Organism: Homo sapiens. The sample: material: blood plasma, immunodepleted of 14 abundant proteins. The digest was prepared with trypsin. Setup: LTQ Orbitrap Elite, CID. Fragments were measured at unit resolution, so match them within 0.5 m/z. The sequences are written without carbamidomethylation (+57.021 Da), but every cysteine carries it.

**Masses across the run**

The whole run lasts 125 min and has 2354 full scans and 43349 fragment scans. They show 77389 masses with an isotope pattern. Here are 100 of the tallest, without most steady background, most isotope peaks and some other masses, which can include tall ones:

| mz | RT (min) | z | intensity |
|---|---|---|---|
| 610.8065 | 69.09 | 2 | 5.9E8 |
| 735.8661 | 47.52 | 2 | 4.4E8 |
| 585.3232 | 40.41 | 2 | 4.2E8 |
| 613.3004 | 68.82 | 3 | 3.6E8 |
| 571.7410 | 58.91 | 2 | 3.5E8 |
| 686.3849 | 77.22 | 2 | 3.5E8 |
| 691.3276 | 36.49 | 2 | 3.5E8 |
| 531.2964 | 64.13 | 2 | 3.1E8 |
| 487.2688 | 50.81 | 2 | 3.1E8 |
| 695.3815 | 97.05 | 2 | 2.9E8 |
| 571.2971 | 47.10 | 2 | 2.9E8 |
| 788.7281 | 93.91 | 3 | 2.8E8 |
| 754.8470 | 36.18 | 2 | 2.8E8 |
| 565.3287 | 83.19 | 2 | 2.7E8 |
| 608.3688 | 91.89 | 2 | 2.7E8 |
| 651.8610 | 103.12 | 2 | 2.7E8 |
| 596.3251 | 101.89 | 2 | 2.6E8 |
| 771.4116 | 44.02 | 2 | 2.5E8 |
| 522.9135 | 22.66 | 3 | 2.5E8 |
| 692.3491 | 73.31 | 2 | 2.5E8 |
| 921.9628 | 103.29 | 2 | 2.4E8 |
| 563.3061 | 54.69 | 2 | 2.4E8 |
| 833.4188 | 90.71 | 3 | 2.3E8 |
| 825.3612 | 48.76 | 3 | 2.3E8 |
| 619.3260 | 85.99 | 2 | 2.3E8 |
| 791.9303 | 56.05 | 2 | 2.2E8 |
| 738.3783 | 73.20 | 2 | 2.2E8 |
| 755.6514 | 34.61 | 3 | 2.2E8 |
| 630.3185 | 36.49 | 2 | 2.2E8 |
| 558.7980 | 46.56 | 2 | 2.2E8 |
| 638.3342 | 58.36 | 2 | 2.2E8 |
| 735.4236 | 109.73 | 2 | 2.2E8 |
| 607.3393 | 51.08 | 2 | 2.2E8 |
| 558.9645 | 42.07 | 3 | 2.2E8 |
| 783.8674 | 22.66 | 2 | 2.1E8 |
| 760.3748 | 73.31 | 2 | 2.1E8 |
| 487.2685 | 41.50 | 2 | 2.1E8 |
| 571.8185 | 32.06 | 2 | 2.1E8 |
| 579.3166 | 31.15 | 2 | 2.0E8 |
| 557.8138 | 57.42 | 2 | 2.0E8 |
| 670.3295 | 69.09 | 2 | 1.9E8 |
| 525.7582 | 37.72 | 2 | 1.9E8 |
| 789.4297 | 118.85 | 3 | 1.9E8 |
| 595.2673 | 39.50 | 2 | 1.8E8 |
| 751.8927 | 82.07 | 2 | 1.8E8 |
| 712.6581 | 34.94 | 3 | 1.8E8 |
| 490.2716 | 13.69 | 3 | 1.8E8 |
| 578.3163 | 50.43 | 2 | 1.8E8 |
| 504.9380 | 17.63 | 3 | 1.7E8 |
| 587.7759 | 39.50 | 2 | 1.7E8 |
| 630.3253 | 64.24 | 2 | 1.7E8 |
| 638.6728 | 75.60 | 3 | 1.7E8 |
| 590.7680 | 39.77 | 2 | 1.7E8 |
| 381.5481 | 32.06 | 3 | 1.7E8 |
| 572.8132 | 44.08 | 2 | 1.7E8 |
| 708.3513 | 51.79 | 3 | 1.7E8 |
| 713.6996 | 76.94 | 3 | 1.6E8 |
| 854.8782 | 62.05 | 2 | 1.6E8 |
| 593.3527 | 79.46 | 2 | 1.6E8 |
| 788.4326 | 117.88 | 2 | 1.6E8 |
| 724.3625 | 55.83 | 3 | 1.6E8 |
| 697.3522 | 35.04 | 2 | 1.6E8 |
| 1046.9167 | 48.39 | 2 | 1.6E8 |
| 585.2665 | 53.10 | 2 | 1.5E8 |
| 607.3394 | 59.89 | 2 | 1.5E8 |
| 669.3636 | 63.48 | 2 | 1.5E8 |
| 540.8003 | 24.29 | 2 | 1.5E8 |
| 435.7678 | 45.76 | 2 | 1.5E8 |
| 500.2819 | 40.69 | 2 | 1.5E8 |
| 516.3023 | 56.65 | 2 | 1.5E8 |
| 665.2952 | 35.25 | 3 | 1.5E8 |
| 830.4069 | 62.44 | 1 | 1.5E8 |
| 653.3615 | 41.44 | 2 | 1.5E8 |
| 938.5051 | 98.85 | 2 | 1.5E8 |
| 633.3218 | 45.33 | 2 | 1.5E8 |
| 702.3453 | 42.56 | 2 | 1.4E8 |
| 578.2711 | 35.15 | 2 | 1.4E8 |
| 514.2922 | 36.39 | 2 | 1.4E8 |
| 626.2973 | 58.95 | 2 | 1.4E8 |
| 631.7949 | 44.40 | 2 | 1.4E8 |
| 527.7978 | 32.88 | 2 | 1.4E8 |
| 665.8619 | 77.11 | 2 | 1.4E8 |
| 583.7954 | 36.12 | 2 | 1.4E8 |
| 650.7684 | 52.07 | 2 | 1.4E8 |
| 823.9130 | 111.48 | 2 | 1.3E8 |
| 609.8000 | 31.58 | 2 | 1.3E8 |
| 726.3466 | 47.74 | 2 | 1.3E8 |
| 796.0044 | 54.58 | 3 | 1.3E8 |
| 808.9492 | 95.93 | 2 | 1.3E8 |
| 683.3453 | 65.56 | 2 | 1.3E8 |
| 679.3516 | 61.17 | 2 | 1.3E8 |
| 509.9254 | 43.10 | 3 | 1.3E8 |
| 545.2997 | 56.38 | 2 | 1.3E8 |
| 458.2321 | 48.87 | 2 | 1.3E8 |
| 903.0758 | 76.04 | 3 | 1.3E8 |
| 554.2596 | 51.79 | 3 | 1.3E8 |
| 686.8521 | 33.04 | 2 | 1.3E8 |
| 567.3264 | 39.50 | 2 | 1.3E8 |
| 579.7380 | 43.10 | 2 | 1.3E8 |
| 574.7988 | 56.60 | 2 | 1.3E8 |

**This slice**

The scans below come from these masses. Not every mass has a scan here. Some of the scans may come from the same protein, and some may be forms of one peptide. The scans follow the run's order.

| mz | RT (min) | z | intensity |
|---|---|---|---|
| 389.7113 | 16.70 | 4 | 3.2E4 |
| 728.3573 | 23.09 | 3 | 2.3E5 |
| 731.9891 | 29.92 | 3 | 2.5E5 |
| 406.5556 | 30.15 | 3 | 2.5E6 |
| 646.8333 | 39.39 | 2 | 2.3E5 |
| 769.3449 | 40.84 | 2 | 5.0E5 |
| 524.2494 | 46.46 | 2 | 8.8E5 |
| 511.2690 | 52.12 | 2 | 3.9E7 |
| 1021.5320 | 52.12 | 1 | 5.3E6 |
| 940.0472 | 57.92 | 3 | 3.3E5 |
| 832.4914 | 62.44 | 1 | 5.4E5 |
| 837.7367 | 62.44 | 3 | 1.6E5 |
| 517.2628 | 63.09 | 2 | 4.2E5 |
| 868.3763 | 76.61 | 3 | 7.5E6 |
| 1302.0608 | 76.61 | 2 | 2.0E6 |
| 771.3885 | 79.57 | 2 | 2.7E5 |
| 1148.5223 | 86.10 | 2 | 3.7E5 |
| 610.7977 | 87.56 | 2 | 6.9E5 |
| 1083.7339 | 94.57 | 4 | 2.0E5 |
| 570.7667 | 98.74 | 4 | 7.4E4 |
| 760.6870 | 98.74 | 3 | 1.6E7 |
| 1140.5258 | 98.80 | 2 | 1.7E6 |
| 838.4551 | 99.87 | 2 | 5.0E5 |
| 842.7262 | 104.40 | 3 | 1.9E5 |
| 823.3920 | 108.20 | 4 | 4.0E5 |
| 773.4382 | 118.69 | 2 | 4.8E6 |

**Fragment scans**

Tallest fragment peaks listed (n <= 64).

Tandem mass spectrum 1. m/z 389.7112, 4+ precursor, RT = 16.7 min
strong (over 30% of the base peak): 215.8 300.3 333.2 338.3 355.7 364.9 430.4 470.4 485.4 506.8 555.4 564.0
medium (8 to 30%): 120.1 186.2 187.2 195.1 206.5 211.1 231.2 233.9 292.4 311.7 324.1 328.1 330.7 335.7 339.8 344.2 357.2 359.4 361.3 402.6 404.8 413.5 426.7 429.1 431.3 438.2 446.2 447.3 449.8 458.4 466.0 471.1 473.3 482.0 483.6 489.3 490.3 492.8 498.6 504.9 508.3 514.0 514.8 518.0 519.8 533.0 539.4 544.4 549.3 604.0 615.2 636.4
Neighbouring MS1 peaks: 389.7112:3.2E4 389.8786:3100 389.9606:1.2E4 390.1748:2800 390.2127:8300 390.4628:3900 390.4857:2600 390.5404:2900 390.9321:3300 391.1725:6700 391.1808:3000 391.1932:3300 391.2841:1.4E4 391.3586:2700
Candidate sequences: {"FSHVEKLGNNPVSK": 0.99}
Peak labels: 120.1 -> Imm-F; 215.8 -> y(4)++; 300.3 -> b(8)+++; 333.2 -> y(3)+; 338.3 -> b(9)+++; 344.2 -> a(3)+; 364.9 -> b(6)++; 430.4 -> y(4)+; 431.3 -> y(4)+ isotope; 449.8 -> b(8)++; 471.1 -> b(4)+; 506.8 -> b(9)++; 544.4 -> y(5)+; 564.0 -> b(10)++

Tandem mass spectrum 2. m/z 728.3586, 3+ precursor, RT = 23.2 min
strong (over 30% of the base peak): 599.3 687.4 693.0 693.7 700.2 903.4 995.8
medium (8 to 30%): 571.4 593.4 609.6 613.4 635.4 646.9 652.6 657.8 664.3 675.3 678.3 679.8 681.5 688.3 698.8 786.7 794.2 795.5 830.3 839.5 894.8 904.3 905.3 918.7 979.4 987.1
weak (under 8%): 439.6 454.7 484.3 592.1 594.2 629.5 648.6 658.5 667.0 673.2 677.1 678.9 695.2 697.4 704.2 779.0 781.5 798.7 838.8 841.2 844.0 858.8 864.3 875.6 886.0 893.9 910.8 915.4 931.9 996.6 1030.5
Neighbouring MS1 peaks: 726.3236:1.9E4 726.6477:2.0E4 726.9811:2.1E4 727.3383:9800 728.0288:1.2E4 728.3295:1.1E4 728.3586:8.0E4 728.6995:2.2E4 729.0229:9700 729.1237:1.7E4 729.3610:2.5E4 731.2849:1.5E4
Candidate sequences: {"QTRPILKEQ[Deamidated]SSSSFSQGQSS": 0.30, "Q[Deamidated]TRPILKEQSSSSFSQGQSS": 0.30, "QTRPILKEQSSSSFSQ[Deamidated]GQSS": 0.05, "QTR[Deamidated]PILKEQSSSSFSQGQSS": 0.05, "something else": 0.30}
Peak labels (best match): 592.1 -> b(10)++; 593.4 -> y(6)+; 635.4 -> b(11)++; 678.9 -> b(12)++; 693.7 -> b(19)+++; 839.5 -> b(15)++; 903.4 -> b(16)++; 931.9 -> b(17)++; 987.1 -> b(18)-H2O++; 995.8 -> b(18)++

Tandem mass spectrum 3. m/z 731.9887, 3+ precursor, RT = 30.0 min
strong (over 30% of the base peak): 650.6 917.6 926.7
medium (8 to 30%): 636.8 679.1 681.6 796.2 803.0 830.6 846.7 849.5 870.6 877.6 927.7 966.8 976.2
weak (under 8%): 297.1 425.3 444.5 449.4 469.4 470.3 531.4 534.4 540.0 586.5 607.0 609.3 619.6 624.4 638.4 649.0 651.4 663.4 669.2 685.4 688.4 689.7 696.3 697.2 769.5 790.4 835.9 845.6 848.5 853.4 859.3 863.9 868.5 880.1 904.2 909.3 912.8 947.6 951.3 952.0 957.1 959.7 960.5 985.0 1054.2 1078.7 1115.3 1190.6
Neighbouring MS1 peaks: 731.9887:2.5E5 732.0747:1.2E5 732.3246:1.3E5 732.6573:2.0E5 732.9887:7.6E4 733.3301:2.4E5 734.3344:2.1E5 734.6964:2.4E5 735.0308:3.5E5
Candidate sequences: no peptide assigned

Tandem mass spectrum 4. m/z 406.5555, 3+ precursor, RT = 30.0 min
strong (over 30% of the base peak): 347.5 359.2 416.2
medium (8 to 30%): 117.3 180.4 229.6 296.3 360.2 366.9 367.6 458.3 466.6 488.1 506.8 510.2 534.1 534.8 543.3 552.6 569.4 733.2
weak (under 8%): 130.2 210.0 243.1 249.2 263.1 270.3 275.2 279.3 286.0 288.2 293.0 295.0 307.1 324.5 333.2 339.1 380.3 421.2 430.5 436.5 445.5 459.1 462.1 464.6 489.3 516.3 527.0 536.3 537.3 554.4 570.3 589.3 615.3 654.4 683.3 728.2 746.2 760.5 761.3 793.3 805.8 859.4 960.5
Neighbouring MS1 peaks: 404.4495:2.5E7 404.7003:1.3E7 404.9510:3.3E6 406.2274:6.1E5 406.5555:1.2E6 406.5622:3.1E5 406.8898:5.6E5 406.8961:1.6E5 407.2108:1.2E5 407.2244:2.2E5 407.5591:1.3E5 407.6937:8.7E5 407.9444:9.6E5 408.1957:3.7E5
Candidate sequences: {"EGHTYATVVKL": 0.95}
Peak labels: 180.4 -> y(3)++; 229.6 -> y(4)++; 296.3 -> a(3)+; 359.2 -> y(3)+; 360.2 -> y(3)+ isotope; 458.3 -> y(4)+; 516.3 -> y(9)++; 534.8 -> b(10)-H2O++; 760.5 -> b(7)+; 793.3 -> y(7)+; 859.4 -> b(8)+

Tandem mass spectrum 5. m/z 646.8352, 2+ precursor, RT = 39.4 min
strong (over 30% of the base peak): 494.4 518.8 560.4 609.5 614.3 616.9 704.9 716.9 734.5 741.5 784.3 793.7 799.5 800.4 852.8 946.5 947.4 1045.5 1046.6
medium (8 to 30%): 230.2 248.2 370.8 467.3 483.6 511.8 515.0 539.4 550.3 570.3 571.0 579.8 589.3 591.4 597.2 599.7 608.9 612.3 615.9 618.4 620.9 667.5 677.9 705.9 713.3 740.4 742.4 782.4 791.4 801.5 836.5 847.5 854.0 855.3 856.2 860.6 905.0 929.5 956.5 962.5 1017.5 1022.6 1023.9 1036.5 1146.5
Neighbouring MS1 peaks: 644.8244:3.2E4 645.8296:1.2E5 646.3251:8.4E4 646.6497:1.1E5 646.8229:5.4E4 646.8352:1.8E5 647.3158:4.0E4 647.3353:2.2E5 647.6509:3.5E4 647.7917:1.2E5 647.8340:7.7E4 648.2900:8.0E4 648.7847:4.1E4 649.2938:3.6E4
Candidate sequences: {"NRN[Deamidated]NALDFVTK": 0.35, "N[Deamidated]RNNALDFVTK": 0.35, "NRNN[Deamidated]ALDFVTK": 0.30}
Peak labels (best match): 230.2 -> y(2)-H2O+; 248.2 -> y(2)+; 494.4 -> y(4)+; 591.4 -> y(5)-H2O+; 609.5 -> y(5)+; 782.4 -> b(7)-NH3+; 793.7 -> y(7)+; 799.5 -> b(7)+; 800.4 -> b(7)+ isotope; 929.5 -> b(8)-NH3+; 946.5 -> b(8)+; 1022.6 -> y(9)+; 1045.5 -> b(9)+; 1046.6 -> b(9)+ isotope; 1146.5 -> b(10)+

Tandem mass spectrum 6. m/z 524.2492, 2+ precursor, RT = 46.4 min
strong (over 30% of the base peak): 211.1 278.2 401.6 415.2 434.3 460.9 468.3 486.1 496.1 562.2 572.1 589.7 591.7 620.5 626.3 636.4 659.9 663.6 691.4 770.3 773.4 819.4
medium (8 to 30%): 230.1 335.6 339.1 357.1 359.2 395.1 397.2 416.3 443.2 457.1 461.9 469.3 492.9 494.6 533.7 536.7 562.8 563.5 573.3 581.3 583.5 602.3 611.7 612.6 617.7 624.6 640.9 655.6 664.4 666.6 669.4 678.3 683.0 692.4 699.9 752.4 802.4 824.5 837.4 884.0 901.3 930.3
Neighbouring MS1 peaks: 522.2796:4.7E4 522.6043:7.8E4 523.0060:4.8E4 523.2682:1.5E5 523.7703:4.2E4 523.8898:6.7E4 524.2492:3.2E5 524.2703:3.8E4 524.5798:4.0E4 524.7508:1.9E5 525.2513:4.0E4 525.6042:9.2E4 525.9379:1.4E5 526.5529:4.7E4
Candidate sequences: {"[Formyl]-VTQEFHMK": 0.90}
Peak labels: 211.1 -> b(2)-H2O+; 278.2 -> y(2)+; 339.1 -> b(3)-H2O+; 357.1 -> b(3)+; 397.2 -> y(3)-H2O+; 415.2 -> y(3)+; 416.3 -> y(3)+ isotope; 460.9 -> y(7)++; 486.1 -> b(4)+; 562.2 -> y(4)+; 691.4 -> y(5)+; 692.4 -> y(5)+ isotope; 752.4 -> b(6)-H2O+; 770.3 -> b(6)+; 819.4 -> y(6)+; 901.3 -> b(7)+

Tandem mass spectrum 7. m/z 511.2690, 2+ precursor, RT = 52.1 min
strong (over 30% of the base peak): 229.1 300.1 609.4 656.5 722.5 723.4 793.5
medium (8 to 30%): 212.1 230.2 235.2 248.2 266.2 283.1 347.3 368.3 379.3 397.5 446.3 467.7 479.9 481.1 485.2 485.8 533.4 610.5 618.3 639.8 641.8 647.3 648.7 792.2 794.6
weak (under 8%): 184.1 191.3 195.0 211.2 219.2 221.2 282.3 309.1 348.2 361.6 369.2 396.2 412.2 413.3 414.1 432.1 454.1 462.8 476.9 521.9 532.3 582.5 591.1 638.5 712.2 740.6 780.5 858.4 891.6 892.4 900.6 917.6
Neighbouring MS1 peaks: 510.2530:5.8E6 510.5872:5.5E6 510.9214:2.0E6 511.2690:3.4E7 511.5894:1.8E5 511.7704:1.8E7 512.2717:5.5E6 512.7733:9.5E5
Candidate sequences: {"NNALDFVTK": 0.99}
Peak labels: 211.2 -> b(2)-H2O+; 212.1 -> b(2)-NH3+; 229.1 -> b(2)+; 248.2 -> y(2)+; 282.3 -> b(3)-H2O+; 283.1 -> b(3)-NH3+; 300.1 -> b(3)+; 347.3 -> y(3)+; 396.2 -> b(4)-NH3+; 397.5 -> y(7)++; 413.3 -> b(4)+; 609.4 -> y(5)+; 610.5 -> y(5)+ isotope; 722.5 -> y(6)+; 723.4 -> y(6)+ isotope; 793.5 -> y(7)+; 794.6 -> y(7)+ isotope; 858.4 -> b(8)-NH3+

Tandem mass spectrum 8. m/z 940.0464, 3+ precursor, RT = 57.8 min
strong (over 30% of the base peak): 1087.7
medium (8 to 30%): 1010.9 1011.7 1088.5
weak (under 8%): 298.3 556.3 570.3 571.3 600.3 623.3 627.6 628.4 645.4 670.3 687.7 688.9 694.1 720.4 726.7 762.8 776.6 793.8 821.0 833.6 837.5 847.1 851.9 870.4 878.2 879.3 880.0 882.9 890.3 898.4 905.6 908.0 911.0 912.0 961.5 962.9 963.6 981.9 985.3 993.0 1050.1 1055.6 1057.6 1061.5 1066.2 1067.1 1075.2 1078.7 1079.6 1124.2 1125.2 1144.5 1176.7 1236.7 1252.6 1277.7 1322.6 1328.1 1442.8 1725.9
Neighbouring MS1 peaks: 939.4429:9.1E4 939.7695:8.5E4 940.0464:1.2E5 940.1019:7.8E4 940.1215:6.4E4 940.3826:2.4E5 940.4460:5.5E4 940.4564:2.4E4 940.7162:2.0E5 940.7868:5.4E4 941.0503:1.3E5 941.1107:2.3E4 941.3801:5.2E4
Candidate sequences: {"SCVNAIPDQCSPLPCNEDGYM[Oxidation]SCK": 0.90}
Peak labels: 645.4 -> b(6)+; 688.9 -> y(11)++; 837.5 -> y(14)++; 898.4 -> b(16)-H2O++; 962.9 -> b(17)-H2O++; 985.3 -> b(9)+; 1087.7 -> y(18)++; 1236.7 -> y(21)++; 1442.8 -> b(13)+

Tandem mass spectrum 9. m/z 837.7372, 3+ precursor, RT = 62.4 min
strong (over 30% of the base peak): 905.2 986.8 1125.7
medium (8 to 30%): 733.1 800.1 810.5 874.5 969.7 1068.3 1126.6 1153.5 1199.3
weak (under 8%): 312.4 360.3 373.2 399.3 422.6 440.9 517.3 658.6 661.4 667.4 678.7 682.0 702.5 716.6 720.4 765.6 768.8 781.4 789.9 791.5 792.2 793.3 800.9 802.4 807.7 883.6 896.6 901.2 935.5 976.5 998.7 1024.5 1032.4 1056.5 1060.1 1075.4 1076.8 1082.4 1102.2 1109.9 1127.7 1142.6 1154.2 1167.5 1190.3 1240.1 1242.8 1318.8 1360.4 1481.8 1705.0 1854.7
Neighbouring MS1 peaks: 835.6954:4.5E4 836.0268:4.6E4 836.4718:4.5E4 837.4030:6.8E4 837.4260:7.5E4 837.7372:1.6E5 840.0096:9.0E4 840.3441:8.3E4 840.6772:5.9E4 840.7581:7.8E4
Candidate sequences: {"IM[Oxidation]DYYETNSQCSKPGIVFITK via the M+1 peak": 0.99}
Peak labels: 720.4 -> y(6)+; 733.1 -> y(13)++; 789.9 -> y(14)++; 800.1 -> y(20)+++; 874.5 -> y(8)+; 905.2 -> y(16)++; 986.8 -> y(17)++; 1068.3 -> y(18)++; 1075.4 -> b(18)++; 1125.7 -> y(19)++; 1199.3 -> y(20)++

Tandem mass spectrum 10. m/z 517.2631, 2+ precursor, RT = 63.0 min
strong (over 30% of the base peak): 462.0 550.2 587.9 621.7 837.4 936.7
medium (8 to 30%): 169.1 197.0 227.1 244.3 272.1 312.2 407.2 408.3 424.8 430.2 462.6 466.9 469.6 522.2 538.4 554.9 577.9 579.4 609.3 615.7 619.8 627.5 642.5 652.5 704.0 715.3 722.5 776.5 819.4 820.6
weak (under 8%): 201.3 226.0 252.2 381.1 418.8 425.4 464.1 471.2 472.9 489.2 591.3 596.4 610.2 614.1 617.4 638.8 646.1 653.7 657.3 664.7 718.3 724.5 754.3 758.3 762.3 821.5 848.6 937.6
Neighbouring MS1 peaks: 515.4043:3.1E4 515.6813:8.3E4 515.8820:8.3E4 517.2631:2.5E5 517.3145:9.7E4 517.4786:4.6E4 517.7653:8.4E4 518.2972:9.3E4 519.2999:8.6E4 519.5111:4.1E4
Candidate sequences: {"PVDLSDYPK": 0.99}
Peak labels: 169.1 -> a(2)+; 197.0 -> b(2)+; 244.3 -> y(2)+; 312.2 -> b(3)+; 407.2 -> y(3)+; 425.4 -> b(4)+; 522.2 -> y(4)+; 591.3 -> y(5)-H2O+; 609.3 -> y(5)+; 610.2 -> y(5)+ isotope; 627.5 -> b(6)+; 722.5 -> y(6)+; 819.4 -> y(7)-H2O+; 837.4 -> y(7)+; 936.7 -> y(8)+; 937.6 -> y(8)+ isotope

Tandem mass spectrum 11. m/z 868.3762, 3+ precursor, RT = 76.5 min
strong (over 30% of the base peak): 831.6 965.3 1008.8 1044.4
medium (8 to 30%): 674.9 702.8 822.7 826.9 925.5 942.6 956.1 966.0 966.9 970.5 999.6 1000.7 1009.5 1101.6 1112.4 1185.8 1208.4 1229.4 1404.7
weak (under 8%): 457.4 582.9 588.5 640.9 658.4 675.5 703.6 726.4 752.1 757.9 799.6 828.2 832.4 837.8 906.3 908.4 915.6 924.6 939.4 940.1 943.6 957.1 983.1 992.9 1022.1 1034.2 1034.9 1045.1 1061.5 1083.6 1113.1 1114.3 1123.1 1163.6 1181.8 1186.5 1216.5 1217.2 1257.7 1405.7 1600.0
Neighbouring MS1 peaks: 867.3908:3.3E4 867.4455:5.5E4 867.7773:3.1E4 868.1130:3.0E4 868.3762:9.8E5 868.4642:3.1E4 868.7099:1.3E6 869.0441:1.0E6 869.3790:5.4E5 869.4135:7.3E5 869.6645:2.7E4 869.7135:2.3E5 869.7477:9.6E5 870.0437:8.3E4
Candidate sequences: {"GISTSAASPAVGTVGMDMDEDDDFSK": 0.99}
Peak labels: 588.5 -> b(7)+; 675.5 -> b(8)+; 702.8 -> y(12)++; 726.4 -> y(6)+; 822.7 -> y(15)-H2O++; 831.6 -> y(15)++; 924.6 -> b(11)-H2O+; 939.4 -> b(20)++; 942.6 -> b(11)+; 943.6 -> b(11)+ isotope; 956.1 -> y(18)-H2O++; 965.3 -> y(18)++; 970.5 -> y(8)+; 999.6 -> b(12)+; 1000.7 -> b(12)+ isotope; 1008.8 -> y(19)++; 1044.4 -> y(20)++; 1101.6 -> y(9)+; 1112.4 -> b(23)++; 1123.1 -> y(22)++; 1181.8 -> b(14)-H2O+; 1185.8 -> b(24)++; 1208.4 -> y(24)-H2O++ or y(24)-NH3++; 1216.5 -> y(10)+; 1217.2 -> y(24)++; 1229.4 -> b(25)++; 1404.7 -> y(12)+; 1405.7 -> y(12)+ isotope

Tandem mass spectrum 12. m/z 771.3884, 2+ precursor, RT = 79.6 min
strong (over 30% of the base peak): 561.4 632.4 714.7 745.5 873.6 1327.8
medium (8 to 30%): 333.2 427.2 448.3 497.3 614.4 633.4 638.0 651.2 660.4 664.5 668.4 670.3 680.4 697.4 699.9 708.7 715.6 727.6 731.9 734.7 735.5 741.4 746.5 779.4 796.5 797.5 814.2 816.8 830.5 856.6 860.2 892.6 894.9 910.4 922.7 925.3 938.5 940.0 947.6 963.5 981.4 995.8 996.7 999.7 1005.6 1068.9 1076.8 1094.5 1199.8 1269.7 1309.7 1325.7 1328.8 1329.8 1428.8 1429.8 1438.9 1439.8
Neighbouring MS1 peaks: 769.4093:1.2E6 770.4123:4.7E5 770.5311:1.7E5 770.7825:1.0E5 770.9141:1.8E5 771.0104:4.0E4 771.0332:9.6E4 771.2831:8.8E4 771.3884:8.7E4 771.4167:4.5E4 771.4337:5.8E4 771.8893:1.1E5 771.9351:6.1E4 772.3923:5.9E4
Candidate sequences: {"ITEN[Ammonia-loss]DIQIALDDAK": 0.60, "ITENDIQ[Ammonia-loss]IALDDAK": 0.10, "something else": 0.30}
Peak labels (best match): 333.2 -> y(3)+; 448.3 -> y(4)+; 561.4 -> y(5)+; 632.4 -> y(6)+; 633.4 -> y(6)+ isotope; 664.5 -> y(12)++; 714.7 -> y(13)++; 745.5 -> y(7)+; 746.5 -> y(7)+ isotope; 779.4 -> b(7)-H2O+; 797.5 -> b(7)+; 873.6 -> y(8)+; 892.6 -> b(8)-H2O+; 910.4 -> b(8)+; 963.5 -> b(9)-H2O+; 981.4 -> b(9)+; 1094.5 -> b(10)+; 1309.7 -> y(12)-H2O+; 1327.8 -> y(12)+; 1328.8 -> y(12)+ isotope; 1428.8 -> y(13)+; 1429.8 -> y(13)+ isotope

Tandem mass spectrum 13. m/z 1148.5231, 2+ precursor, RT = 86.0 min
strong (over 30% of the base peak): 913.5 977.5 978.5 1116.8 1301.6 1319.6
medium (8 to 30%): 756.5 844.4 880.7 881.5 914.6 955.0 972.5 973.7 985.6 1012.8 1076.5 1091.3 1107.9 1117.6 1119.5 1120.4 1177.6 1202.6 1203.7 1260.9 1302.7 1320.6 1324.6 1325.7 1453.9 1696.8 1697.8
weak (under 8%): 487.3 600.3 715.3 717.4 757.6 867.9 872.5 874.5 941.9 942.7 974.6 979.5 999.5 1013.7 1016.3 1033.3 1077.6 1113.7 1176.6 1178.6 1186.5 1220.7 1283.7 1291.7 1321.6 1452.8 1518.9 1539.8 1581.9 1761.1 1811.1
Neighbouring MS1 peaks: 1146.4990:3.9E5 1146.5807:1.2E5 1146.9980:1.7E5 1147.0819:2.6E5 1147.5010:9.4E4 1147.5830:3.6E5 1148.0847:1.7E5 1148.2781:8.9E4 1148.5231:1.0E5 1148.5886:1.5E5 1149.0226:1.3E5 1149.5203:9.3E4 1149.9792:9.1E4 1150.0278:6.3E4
Candidate sequences: {"DSFHLDEQFTVPVEM[Oxidation]MQAR": 0.55, "DSFHLDEQFTVPVEMM[Oxidation]QAR": 0.40}
Peak labels (best match): 600.3 -> b(5)+; 715.3 -> b(6)+; 844.4 -> b(7)+; 972.5 -> b(8)+; 977.5 -> y(8)+; 978.5 -> y(8)+ isotope; 1076.5 -> y(9)+; 1077.6 -> y(9)+ isotope; 1091.3 -> y(18)++; 1119.5 -> b(9)+; 1120.4 -> b(9)+ isotope; 1177.6 -> y(10)+; 1178.6 -> y(10)+ isotope; 1202.6 -> b(10)-H2O+; 1203.7 -> b(10)-H2O+ isotope; 1220.7 -> b(10)+; 1291.7 -> a(11)+; 1301.6 -> b(11)-H2O+; 1302.7 -> b(11)-H2O+ isotope; 1319.6 -> b(11)+; 1320.6 -> b(11)+ isotope; 1324.6 -> y(11)+; 1325.7 -> y(11)+ isotope; 1452.8 -> y(12)+; 1581.9 -> y(13)+; 1696.8 -> y(14)+; 1697.8 -> y(14)+ isotope

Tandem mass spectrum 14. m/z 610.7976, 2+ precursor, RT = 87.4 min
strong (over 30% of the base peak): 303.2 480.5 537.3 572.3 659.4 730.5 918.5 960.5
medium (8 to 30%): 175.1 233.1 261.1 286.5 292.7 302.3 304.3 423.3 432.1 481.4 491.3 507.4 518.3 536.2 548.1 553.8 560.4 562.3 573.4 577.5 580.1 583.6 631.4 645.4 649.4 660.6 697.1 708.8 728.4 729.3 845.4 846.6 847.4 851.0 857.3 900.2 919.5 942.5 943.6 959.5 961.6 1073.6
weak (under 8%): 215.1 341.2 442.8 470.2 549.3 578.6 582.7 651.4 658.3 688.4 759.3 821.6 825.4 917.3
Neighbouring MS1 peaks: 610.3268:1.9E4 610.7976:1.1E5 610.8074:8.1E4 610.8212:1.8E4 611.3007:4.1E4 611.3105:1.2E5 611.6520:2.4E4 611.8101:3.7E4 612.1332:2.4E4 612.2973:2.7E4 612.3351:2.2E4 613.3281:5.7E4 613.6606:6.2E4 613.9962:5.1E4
Candidate sequences: {"FLDDASPGDKR": 0.99}
Peak labels: 175.1 -> y(1)+; 233.1 -> a(2)+; 261.1 -> b(2)+; 303.2 -> y(2)+; 423.3 -> y(8)++; 491.3 -> b(4)+; 537.3 -> y(10)++; 562.3 -> b(5)+; 572.3 -> y(5)+; 573.4 -> y(5)+ isotope; 631.4 -> b(6)-H2O+; 649.4 -> b(6)+; 659.4 -> y(6)+; 660.6 -> y(6)+ isotope; 728.4 -> b(7)-H2O+; 730.5 -> y(7)+; 845.4 -> y(8)+; 918.5 -> b(9)+; 919.5 -> b(9)+ isotope; 942.5 -> y(9)-H2O+; 943.6 -> y(9)-H2O+ isotope; 960.5 -> y(9)+; 961.6 -> y(9)+ isotope; 1073.6 -> y(10)+

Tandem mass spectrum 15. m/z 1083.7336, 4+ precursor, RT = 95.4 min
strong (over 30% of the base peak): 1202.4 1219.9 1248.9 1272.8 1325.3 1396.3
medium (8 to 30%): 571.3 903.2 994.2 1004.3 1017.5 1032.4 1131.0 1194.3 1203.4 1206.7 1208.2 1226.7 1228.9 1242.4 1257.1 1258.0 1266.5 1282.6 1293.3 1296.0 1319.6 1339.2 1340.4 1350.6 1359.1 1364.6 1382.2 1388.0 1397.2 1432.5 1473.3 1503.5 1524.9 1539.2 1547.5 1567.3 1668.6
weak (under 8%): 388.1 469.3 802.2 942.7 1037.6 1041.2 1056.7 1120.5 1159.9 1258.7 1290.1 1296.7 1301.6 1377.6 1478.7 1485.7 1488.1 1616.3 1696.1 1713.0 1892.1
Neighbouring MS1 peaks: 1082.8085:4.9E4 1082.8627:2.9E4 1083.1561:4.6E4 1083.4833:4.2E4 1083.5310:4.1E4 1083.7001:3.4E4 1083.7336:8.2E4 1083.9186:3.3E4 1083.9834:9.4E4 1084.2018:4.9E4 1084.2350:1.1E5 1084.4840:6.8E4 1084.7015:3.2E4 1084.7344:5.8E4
Candidate sequences: {"GISTSAASPAVGTVGMDMDEDDDFSKWNFYYSPQSSPDKK via the M+1 peak": 0.60, "something else": 0.40}
Peak labels: 469.3 -> y(4)-H2O+; 942.7 -> b(11)+; 1219.9 -> y(32)+++ or b(25)-H2O++; 1228.9 -> b(25)++; 1248.9 -> y(33)+++; 1282.6 -> y(11)-NH3+; 1293.3 -> b(26)++; 1296.0 -> y(35)+++; 1325.3 -> y(36)+++; 1616.3 -> y(27)++

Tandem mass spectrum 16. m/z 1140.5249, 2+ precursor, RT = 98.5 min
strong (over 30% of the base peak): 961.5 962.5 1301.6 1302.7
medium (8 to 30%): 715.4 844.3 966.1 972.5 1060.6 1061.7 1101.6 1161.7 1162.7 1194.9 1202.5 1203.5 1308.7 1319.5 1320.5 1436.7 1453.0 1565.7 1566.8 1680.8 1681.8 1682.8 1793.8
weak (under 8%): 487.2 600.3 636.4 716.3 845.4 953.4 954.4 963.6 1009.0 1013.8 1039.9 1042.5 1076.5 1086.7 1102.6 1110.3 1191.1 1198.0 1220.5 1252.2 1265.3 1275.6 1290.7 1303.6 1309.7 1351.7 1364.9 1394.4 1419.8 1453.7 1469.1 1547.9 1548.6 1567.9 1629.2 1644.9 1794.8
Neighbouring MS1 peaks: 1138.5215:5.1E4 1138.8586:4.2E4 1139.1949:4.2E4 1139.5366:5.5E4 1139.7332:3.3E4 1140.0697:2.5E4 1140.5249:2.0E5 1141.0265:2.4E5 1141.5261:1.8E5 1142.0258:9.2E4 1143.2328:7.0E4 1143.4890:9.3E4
Candidate sequences: {"DSFHLDEQFTVPVEMMQAR": 0.99}
Peak labels: 487.2 -> b(4)+; 600.3 -> b(5)+; 636.4 -> y(5)+; 715.4 -> b(6)+; 716.3 -> b(6)+ isotope; 844.3 -> b(7)+; 845.4 -> b(7)+ isotope; 961.5 -> y(8)+; 962.5 -> y(8)+ isotope; 966.1 -> y(16)++; 972.5 -> b(8)+; 1042.5 -> y(9)-H2O+; 1060.6 -> y(9)+; 1101.6 -> b(9)-H2O+; 1161.7 -> y(10)+; 1162.7 -> y(10)+ isotope; 1202.5 -> b(10)-H2O+; 1220.5 -> b(10)+; 1290.7 -> y(11)-H2O+; 1301.6 -> b(11)-H2O+; 1302.7 -> b(11)-H2O+ isotope; 1308.7 -> y(11)+; 1309.7 -> y(11)+ isotope; 1319.5 -> b(11)+; 1320.5 -> b(11)+ isotope; 1419.8 -> y(12)-NH3+; 1436.7 -> y(12)+; 1547.9 -> y(13)-H2O+; 1565.7 -> y(13)+; 1644.9 -> b(14)+; 1680.8 -> y(14)+; 1681.8 -> y(14)+ isotope; 1793.8 -> y(15)+; 1794.8 -> y(15)+ isotope

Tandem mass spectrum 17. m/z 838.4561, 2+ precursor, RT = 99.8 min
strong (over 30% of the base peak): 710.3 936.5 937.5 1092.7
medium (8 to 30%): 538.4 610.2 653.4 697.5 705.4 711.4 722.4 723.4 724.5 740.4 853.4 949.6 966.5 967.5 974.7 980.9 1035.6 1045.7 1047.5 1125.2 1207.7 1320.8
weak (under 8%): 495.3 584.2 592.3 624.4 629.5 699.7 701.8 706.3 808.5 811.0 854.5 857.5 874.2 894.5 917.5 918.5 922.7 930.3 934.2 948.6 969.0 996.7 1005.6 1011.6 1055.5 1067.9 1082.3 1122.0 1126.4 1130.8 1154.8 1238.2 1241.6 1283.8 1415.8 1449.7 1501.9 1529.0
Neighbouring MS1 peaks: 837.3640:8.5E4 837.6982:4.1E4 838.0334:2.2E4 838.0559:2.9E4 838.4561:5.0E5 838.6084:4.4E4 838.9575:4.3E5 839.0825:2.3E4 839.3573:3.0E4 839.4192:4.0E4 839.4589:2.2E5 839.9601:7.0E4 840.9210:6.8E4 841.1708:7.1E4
Candidate sequences: {"LNGALDGVILGDYLSR": 0.99}
Peak labels: 538.4 -> y(4)+; 584.2 -> b(6)+; 624.4 -> b(7)-NH3+; 653.4 -> y(5)+; 710.3 -> y(6)+; 711.4 -> y(6)+ isotope; 722.4 -> b(8)-H2O+; 723.4 -> b(8)-NH3+; 724.5 -> b(8)-NH3+ isotope; 740.4 -> b(8)+; 853.4 -> b(9)+; 854.5 -> b(9)+ isotope; 918.5 -> y(8)-H2O+; 936.5 -> y(8)+; 937.5 -> y(8)+ isotope; 948.6 -> b(10)-H2O+; 949.6 -> b(10)-NH3+; 966.5 -> b(10)+; 967.5 -> b(10)+ isotope; 1005.6 -> b(11)-H2O+; 1035.6 -> y(9)+; 1092.7 -> y(10)+; 1207.7 -> y(11)+; 1283.8 -> b(13)-H2O+; 1320.8 -> y(12)+; 1501.9 -> b(15)+

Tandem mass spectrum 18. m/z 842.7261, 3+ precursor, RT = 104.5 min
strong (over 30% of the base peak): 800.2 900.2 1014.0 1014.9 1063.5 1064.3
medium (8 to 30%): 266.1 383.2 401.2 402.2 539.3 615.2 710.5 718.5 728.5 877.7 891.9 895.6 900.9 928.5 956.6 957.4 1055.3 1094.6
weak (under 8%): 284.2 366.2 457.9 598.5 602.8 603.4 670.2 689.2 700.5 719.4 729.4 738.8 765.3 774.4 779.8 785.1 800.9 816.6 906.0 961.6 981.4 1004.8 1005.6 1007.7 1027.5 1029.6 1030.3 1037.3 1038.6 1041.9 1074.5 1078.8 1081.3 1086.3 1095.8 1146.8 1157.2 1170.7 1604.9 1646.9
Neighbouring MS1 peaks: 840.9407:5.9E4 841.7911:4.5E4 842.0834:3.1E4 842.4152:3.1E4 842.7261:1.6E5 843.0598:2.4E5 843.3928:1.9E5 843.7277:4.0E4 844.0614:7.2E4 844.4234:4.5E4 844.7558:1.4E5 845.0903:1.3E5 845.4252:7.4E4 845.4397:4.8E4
Candidate sequences: {"[Formyl]-ADSVVDLLSYNVQGSGETTYDHK": 0.80, "ADS[Formyl]VVDLLSYNVQGSGETTYDHK": 0.10}
Peak labels (best match): 266.1 -> y(2)-H2O+; 284.2 -> y(2)+; 383.2 -> b(4)-H2O+ or y(6)++; 401.2 -> b(4)+; 402.2 -> b(4)+ isotope; 615.2 -> b(6)+; 718.5 -> y(13)++; 728.5 -> b(7)+; 729.4 -> b(7)+ isotope; 800.2 -> y(14)++; 900.2 -> y(16)++; 928.5 -> b(9)+; 956.6 -> y(17)++; 1014.0 -> y(18)++; 1037.3 -> y(9)+; 1063.5 -> y(19)++; 1094.6 -> y(10)+

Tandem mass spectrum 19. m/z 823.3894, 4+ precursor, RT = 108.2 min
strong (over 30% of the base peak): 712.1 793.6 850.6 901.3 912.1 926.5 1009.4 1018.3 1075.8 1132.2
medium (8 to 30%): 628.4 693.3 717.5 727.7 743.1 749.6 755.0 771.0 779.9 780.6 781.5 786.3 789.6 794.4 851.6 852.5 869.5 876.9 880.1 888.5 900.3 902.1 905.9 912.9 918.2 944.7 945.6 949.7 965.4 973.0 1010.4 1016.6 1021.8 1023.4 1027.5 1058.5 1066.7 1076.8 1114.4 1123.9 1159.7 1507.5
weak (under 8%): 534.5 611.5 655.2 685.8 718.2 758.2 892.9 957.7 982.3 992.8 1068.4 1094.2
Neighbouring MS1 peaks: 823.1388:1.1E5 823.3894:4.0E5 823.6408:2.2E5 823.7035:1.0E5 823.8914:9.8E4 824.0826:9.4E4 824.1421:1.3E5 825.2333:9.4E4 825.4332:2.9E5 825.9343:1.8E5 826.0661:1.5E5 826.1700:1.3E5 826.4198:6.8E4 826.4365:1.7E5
Candidate sequences: {"LNTDIAGLASAIDM[Oxidation]STN[Deamidated]YNSDSLHFSNVFR": 0.50, "LNTDIAGLASAIDM[Oxidation]STNYN[Deamidated]SDSLHFSNVFR": 0.20, "LNTDIAGLASAIDM[Oxidation]STNYNSDSLHFSNVFR via the M+1 peak": 0.10, "LNTDIAGLASAIDM[Oxidation]STNYNSDSLHFSN[Deamidated]VFR": 0.10}
Peak labels (best match): 628.4 -> b(6)+; 655.2 -> y(11)++; 712.1 -> y(12)++; 793.6 -> y(13)++; 869.5 -> b(9)+; 888.5 -> y(7)-H2O+ or y(24)+++; 901.3 -> y(15)++; 912.1 -> y(25)+++; 1009.4 -> b(11)-H2O+ or y(17)-H2O++; 1018.3 -> y(17)++; 1027.5 -> b(11)+; 1075.8 -> y(18)++; 1132.2 -> y(19)++

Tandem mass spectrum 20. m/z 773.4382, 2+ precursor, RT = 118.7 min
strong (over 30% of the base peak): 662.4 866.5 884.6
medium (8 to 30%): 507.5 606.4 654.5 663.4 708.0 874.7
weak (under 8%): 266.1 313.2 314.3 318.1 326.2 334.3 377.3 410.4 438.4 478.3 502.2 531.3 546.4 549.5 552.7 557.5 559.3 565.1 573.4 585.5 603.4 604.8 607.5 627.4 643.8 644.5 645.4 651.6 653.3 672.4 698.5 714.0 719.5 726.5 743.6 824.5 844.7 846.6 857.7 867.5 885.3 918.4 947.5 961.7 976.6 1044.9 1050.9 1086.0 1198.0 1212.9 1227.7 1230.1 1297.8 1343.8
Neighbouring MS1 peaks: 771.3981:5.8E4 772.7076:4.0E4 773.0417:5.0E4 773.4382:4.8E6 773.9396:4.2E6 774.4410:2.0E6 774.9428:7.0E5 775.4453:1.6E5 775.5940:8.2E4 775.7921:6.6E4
Candidate sequences: {"FSVPAGIVIPSFQAL": 0.99}
Peak labels: 313.2 -> y(3)-H2O+; 478.3 -> y(4)+; 559.3 -> b(6)+; 654.5 -> b(7)-H2O+; 662.4 -> y(6)+; 663.4 -> y(6)+ isotope; 672.4 -> b(7)+; 866.5 -> b(9)-H2O+; 867.5 -> b(9)-H2O+ isotope; 874.7 -> y(8)+; 884.6 -> b(9)+; 1212.9 -> y(12)+; 1343.8 -> b(13)+

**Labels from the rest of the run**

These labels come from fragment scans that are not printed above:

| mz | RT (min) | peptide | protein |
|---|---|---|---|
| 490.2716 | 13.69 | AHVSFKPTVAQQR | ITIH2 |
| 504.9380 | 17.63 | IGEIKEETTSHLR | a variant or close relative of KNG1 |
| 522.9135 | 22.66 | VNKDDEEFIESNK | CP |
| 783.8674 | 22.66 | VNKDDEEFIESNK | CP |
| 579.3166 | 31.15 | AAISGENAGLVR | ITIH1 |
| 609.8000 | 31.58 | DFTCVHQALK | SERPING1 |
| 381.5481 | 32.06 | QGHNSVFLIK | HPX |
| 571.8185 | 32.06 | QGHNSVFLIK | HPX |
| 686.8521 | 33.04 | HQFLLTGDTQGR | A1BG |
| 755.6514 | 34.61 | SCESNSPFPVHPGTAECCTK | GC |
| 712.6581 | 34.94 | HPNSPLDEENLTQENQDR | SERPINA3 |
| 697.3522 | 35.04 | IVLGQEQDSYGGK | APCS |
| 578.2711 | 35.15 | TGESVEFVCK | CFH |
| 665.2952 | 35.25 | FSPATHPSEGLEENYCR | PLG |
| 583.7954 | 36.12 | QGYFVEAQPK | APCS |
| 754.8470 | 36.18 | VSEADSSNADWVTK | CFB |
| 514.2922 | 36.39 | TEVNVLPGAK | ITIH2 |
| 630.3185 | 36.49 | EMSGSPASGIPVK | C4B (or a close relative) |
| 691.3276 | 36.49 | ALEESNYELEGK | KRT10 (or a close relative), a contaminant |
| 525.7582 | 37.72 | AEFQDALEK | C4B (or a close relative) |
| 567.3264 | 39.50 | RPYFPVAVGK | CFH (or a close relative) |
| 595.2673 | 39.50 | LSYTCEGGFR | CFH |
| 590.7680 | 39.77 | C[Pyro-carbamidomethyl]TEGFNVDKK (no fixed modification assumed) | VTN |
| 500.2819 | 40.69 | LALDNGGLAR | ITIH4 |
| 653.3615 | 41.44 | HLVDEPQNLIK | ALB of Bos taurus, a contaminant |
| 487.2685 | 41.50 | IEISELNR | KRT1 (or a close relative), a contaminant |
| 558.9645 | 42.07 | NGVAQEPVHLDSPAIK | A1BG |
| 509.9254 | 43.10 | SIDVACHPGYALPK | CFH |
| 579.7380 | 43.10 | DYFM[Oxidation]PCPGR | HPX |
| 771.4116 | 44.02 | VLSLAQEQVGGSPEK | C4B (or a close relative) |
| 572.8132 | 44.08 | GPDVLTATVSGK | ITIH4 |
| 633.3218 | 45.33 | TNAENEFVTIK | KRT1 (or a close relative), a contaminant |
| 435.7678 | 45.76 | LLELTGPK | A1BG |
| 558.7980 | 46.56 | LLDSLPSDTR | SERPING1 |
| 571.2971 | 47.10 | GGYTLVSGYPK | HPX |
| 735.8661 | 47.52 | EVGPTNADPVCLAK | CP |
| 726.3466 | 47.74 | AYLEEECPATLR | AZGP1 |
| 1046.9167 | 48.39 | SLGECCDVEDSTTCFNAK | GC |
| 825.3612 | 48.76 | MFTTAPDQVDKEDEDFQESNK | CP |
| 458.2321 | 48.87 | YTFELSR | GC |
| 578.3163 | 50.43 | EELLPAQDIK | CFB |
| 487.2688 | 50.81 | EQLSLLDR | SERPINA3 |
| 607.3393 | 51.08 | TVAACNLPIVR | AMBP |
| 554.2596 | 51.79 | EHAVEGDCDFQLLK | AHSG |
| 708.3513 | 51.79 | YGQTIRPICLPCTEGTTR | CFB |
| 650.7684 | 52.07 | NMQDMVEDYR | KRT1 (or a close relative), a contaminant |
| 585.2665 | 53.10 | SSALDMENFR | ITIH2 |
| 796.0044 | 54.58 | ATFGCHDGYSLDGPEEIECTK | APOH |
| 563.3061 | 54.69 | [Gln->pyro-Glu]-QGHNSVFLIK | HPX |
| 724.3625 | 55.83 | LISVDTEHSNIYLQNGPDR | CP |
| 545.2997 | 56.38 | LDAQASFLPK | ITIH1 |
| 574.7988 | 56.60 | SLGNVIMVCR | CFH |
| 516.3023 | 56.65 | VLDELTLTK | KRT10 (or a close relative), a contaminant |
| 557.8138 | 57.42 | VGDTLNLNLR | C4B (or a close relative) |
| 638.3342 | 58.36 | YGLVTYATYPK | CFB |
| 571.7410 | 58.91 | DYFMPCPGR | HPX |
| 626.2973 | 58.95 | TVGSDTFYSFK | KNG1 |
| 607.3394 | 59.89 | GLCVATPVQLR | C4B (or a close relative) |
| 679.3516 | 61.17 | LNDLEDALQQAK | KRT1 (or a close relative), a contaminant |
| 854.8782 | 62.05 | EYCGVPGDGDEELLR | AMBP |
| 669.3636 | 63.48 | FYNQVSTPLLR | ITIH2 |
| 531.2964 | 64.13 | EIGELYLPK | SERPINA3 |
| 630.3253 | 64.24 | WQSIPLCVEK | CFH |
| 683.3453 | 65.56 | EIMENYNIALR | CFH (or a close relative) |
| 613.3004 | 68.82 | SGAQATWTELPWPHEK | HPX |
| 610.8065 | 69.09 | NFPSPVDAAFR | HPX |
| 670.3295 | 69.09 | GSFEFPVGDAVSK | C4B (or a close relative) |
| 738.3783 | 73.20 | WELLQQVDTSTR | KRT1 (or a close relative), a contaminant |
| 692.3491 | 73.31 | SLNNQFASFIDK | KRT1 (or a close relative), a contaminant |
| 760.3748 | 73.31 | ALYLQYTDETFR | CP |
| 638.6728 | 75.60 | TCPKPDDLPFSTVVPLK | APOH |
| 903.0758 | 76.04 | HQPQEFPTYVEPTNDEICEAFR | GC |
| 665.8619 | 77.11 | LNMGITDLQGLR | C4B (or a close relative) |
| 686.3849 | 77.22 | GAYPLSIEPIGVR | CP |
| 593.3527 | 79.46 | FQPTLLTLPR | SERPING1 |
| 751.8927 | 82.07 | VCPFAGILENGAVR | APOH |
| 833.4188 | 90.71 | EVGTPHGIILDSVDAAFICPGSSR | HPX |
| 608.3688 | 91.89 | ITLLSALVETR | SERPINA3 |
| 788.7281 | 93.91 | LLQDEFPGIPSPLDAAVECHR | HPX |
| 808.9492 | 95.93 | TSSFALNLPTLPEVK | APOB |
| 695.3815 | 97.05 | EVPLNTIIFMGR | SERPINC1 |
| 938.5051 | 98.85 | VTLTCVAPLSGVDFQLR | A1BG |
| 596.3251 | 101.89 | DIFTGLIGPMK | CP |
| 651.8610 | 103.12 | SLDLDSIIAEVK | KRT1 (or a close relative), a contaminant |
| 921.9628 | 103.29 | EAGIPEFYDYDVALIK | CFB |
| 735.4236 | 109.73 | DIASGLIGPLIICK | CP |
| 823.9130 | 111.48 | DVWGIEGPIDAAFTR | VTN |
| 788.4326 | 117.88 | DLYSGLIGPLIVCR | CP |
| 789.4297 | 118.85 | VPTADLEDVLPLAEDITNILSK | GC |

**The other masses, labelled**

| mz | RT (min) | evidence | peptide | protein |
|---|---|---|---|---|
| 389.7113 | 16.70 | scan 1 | FSHVEKLGNNPVSK | APOB |
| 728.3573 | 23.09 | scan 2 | QTRPILKEQ[Deamidated]SSSSFSQGQSS (only a guess) | KRT16 (or a close relative), a contaminant, if the peptide is right |
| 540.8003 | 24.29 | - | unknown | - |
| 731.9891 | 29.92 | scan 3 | unknown | - |
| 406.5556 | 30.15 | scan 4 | EGHTYATVVKL | SPAG17 |
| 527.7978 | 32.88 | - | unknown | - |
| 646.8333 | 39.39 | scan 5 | NRN[Deamidated]NALDFVTK (site uncertain) | APOB |
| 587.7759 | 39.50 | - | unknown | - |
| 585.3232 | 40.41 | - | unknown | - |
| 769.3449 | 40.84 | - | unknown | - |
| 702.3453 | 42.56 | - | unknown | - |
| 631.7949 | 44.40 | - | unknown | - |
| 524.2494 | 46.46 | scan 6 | [Formyl]-VTQEFHMK | APOB |
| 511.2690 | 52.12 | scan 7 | NNALDFVTK | APOB |
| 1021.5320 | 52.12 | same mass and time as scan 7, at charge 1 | NNALDFVTK | APOB |
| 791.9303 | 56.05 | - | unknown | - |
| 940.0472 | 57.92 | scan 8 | SCVNAIPDQCSPLPCNEDGYM[Oxidation]SCK | PROS1 |
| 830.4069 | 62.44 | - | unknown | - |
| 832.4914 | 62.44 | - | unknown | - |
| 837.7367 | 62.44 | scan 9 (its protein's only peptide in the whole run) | IM[Oxidation]DYYETNSQCSKPGIVFITK via the M+1 peak | CCL14 (rests on one peptide) |
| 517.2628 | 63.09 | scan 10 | PVDLSDYPK | APOB |
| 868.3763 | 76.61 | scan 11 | GISTSAASPAVGTVGMDMDEDDDFSK | APOB |
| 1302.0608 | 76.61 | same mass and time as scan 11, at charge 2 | GISTSAASPAVGTVGMDMDEDDDFSK | APOB |
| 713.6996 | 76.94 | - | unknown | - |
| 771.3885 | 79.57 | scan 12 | ITEN[Ammonia-loss]DIQIALDDAK (uncertain) | APOB, if the peptide is right |
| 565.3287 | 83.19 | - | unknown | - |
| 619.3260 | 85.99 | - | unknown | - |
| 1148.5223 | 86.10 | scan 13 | DSFHLDEQFTVPVEM[Oxidation]MQAR (site uncertain) | SERPINF2 |
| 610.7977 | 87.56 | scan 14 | FLDDASPGDKR | APOB |
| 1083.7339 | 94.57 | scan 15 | GISTSAASPAVGTVGMDMDEDDDFSKWNFYYSPQSSPDKK via the M+1 peak (uncertain) | APOB, if the peptide is right |
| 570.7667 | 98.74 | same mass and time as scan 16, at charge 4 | DSFHLDEQFTVPVEMMQAR | SERPINF2 |
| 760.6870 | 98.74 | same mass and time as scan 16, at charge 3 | DSFHLDEQFTVPVEMMQAR | SERPINF2 |
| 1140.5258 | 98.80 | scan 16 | DSFHLDEQFTVPVEMMQAR | SERPINF2 |
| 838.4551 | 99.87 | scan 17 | LNGALDGVILGDYLSR | PGLYRP2 |
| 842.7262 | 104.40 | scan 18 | [Formyl]-ADSVVDLLSYNVQGSGETTYDHK (site uncertain) | APOB |
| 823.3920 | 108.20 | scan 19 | LNTDIAGLASAIDM[Oxidation]STN[Deamidated]YNSDSLHFSNVFR (modification uncertain) | APOB |
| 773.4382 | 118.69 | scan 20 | FSVPAGIVIPSFQAL | APOB |

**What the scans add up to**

- Scans 1, 5, 6, 7, 10, 11, 14, 18, 19 and 20: 10 peptides of Apolipoprotein B-100 (APOB, P04114). These scans cover residues 548-558, 1194-1202, 1393-1415, 1437-1450, 1868-1897, 3211-3221, 3869-3883, 3996-4021 and 4178-4185 of its 4563 residues. Scans 12 and 15 may belong here too.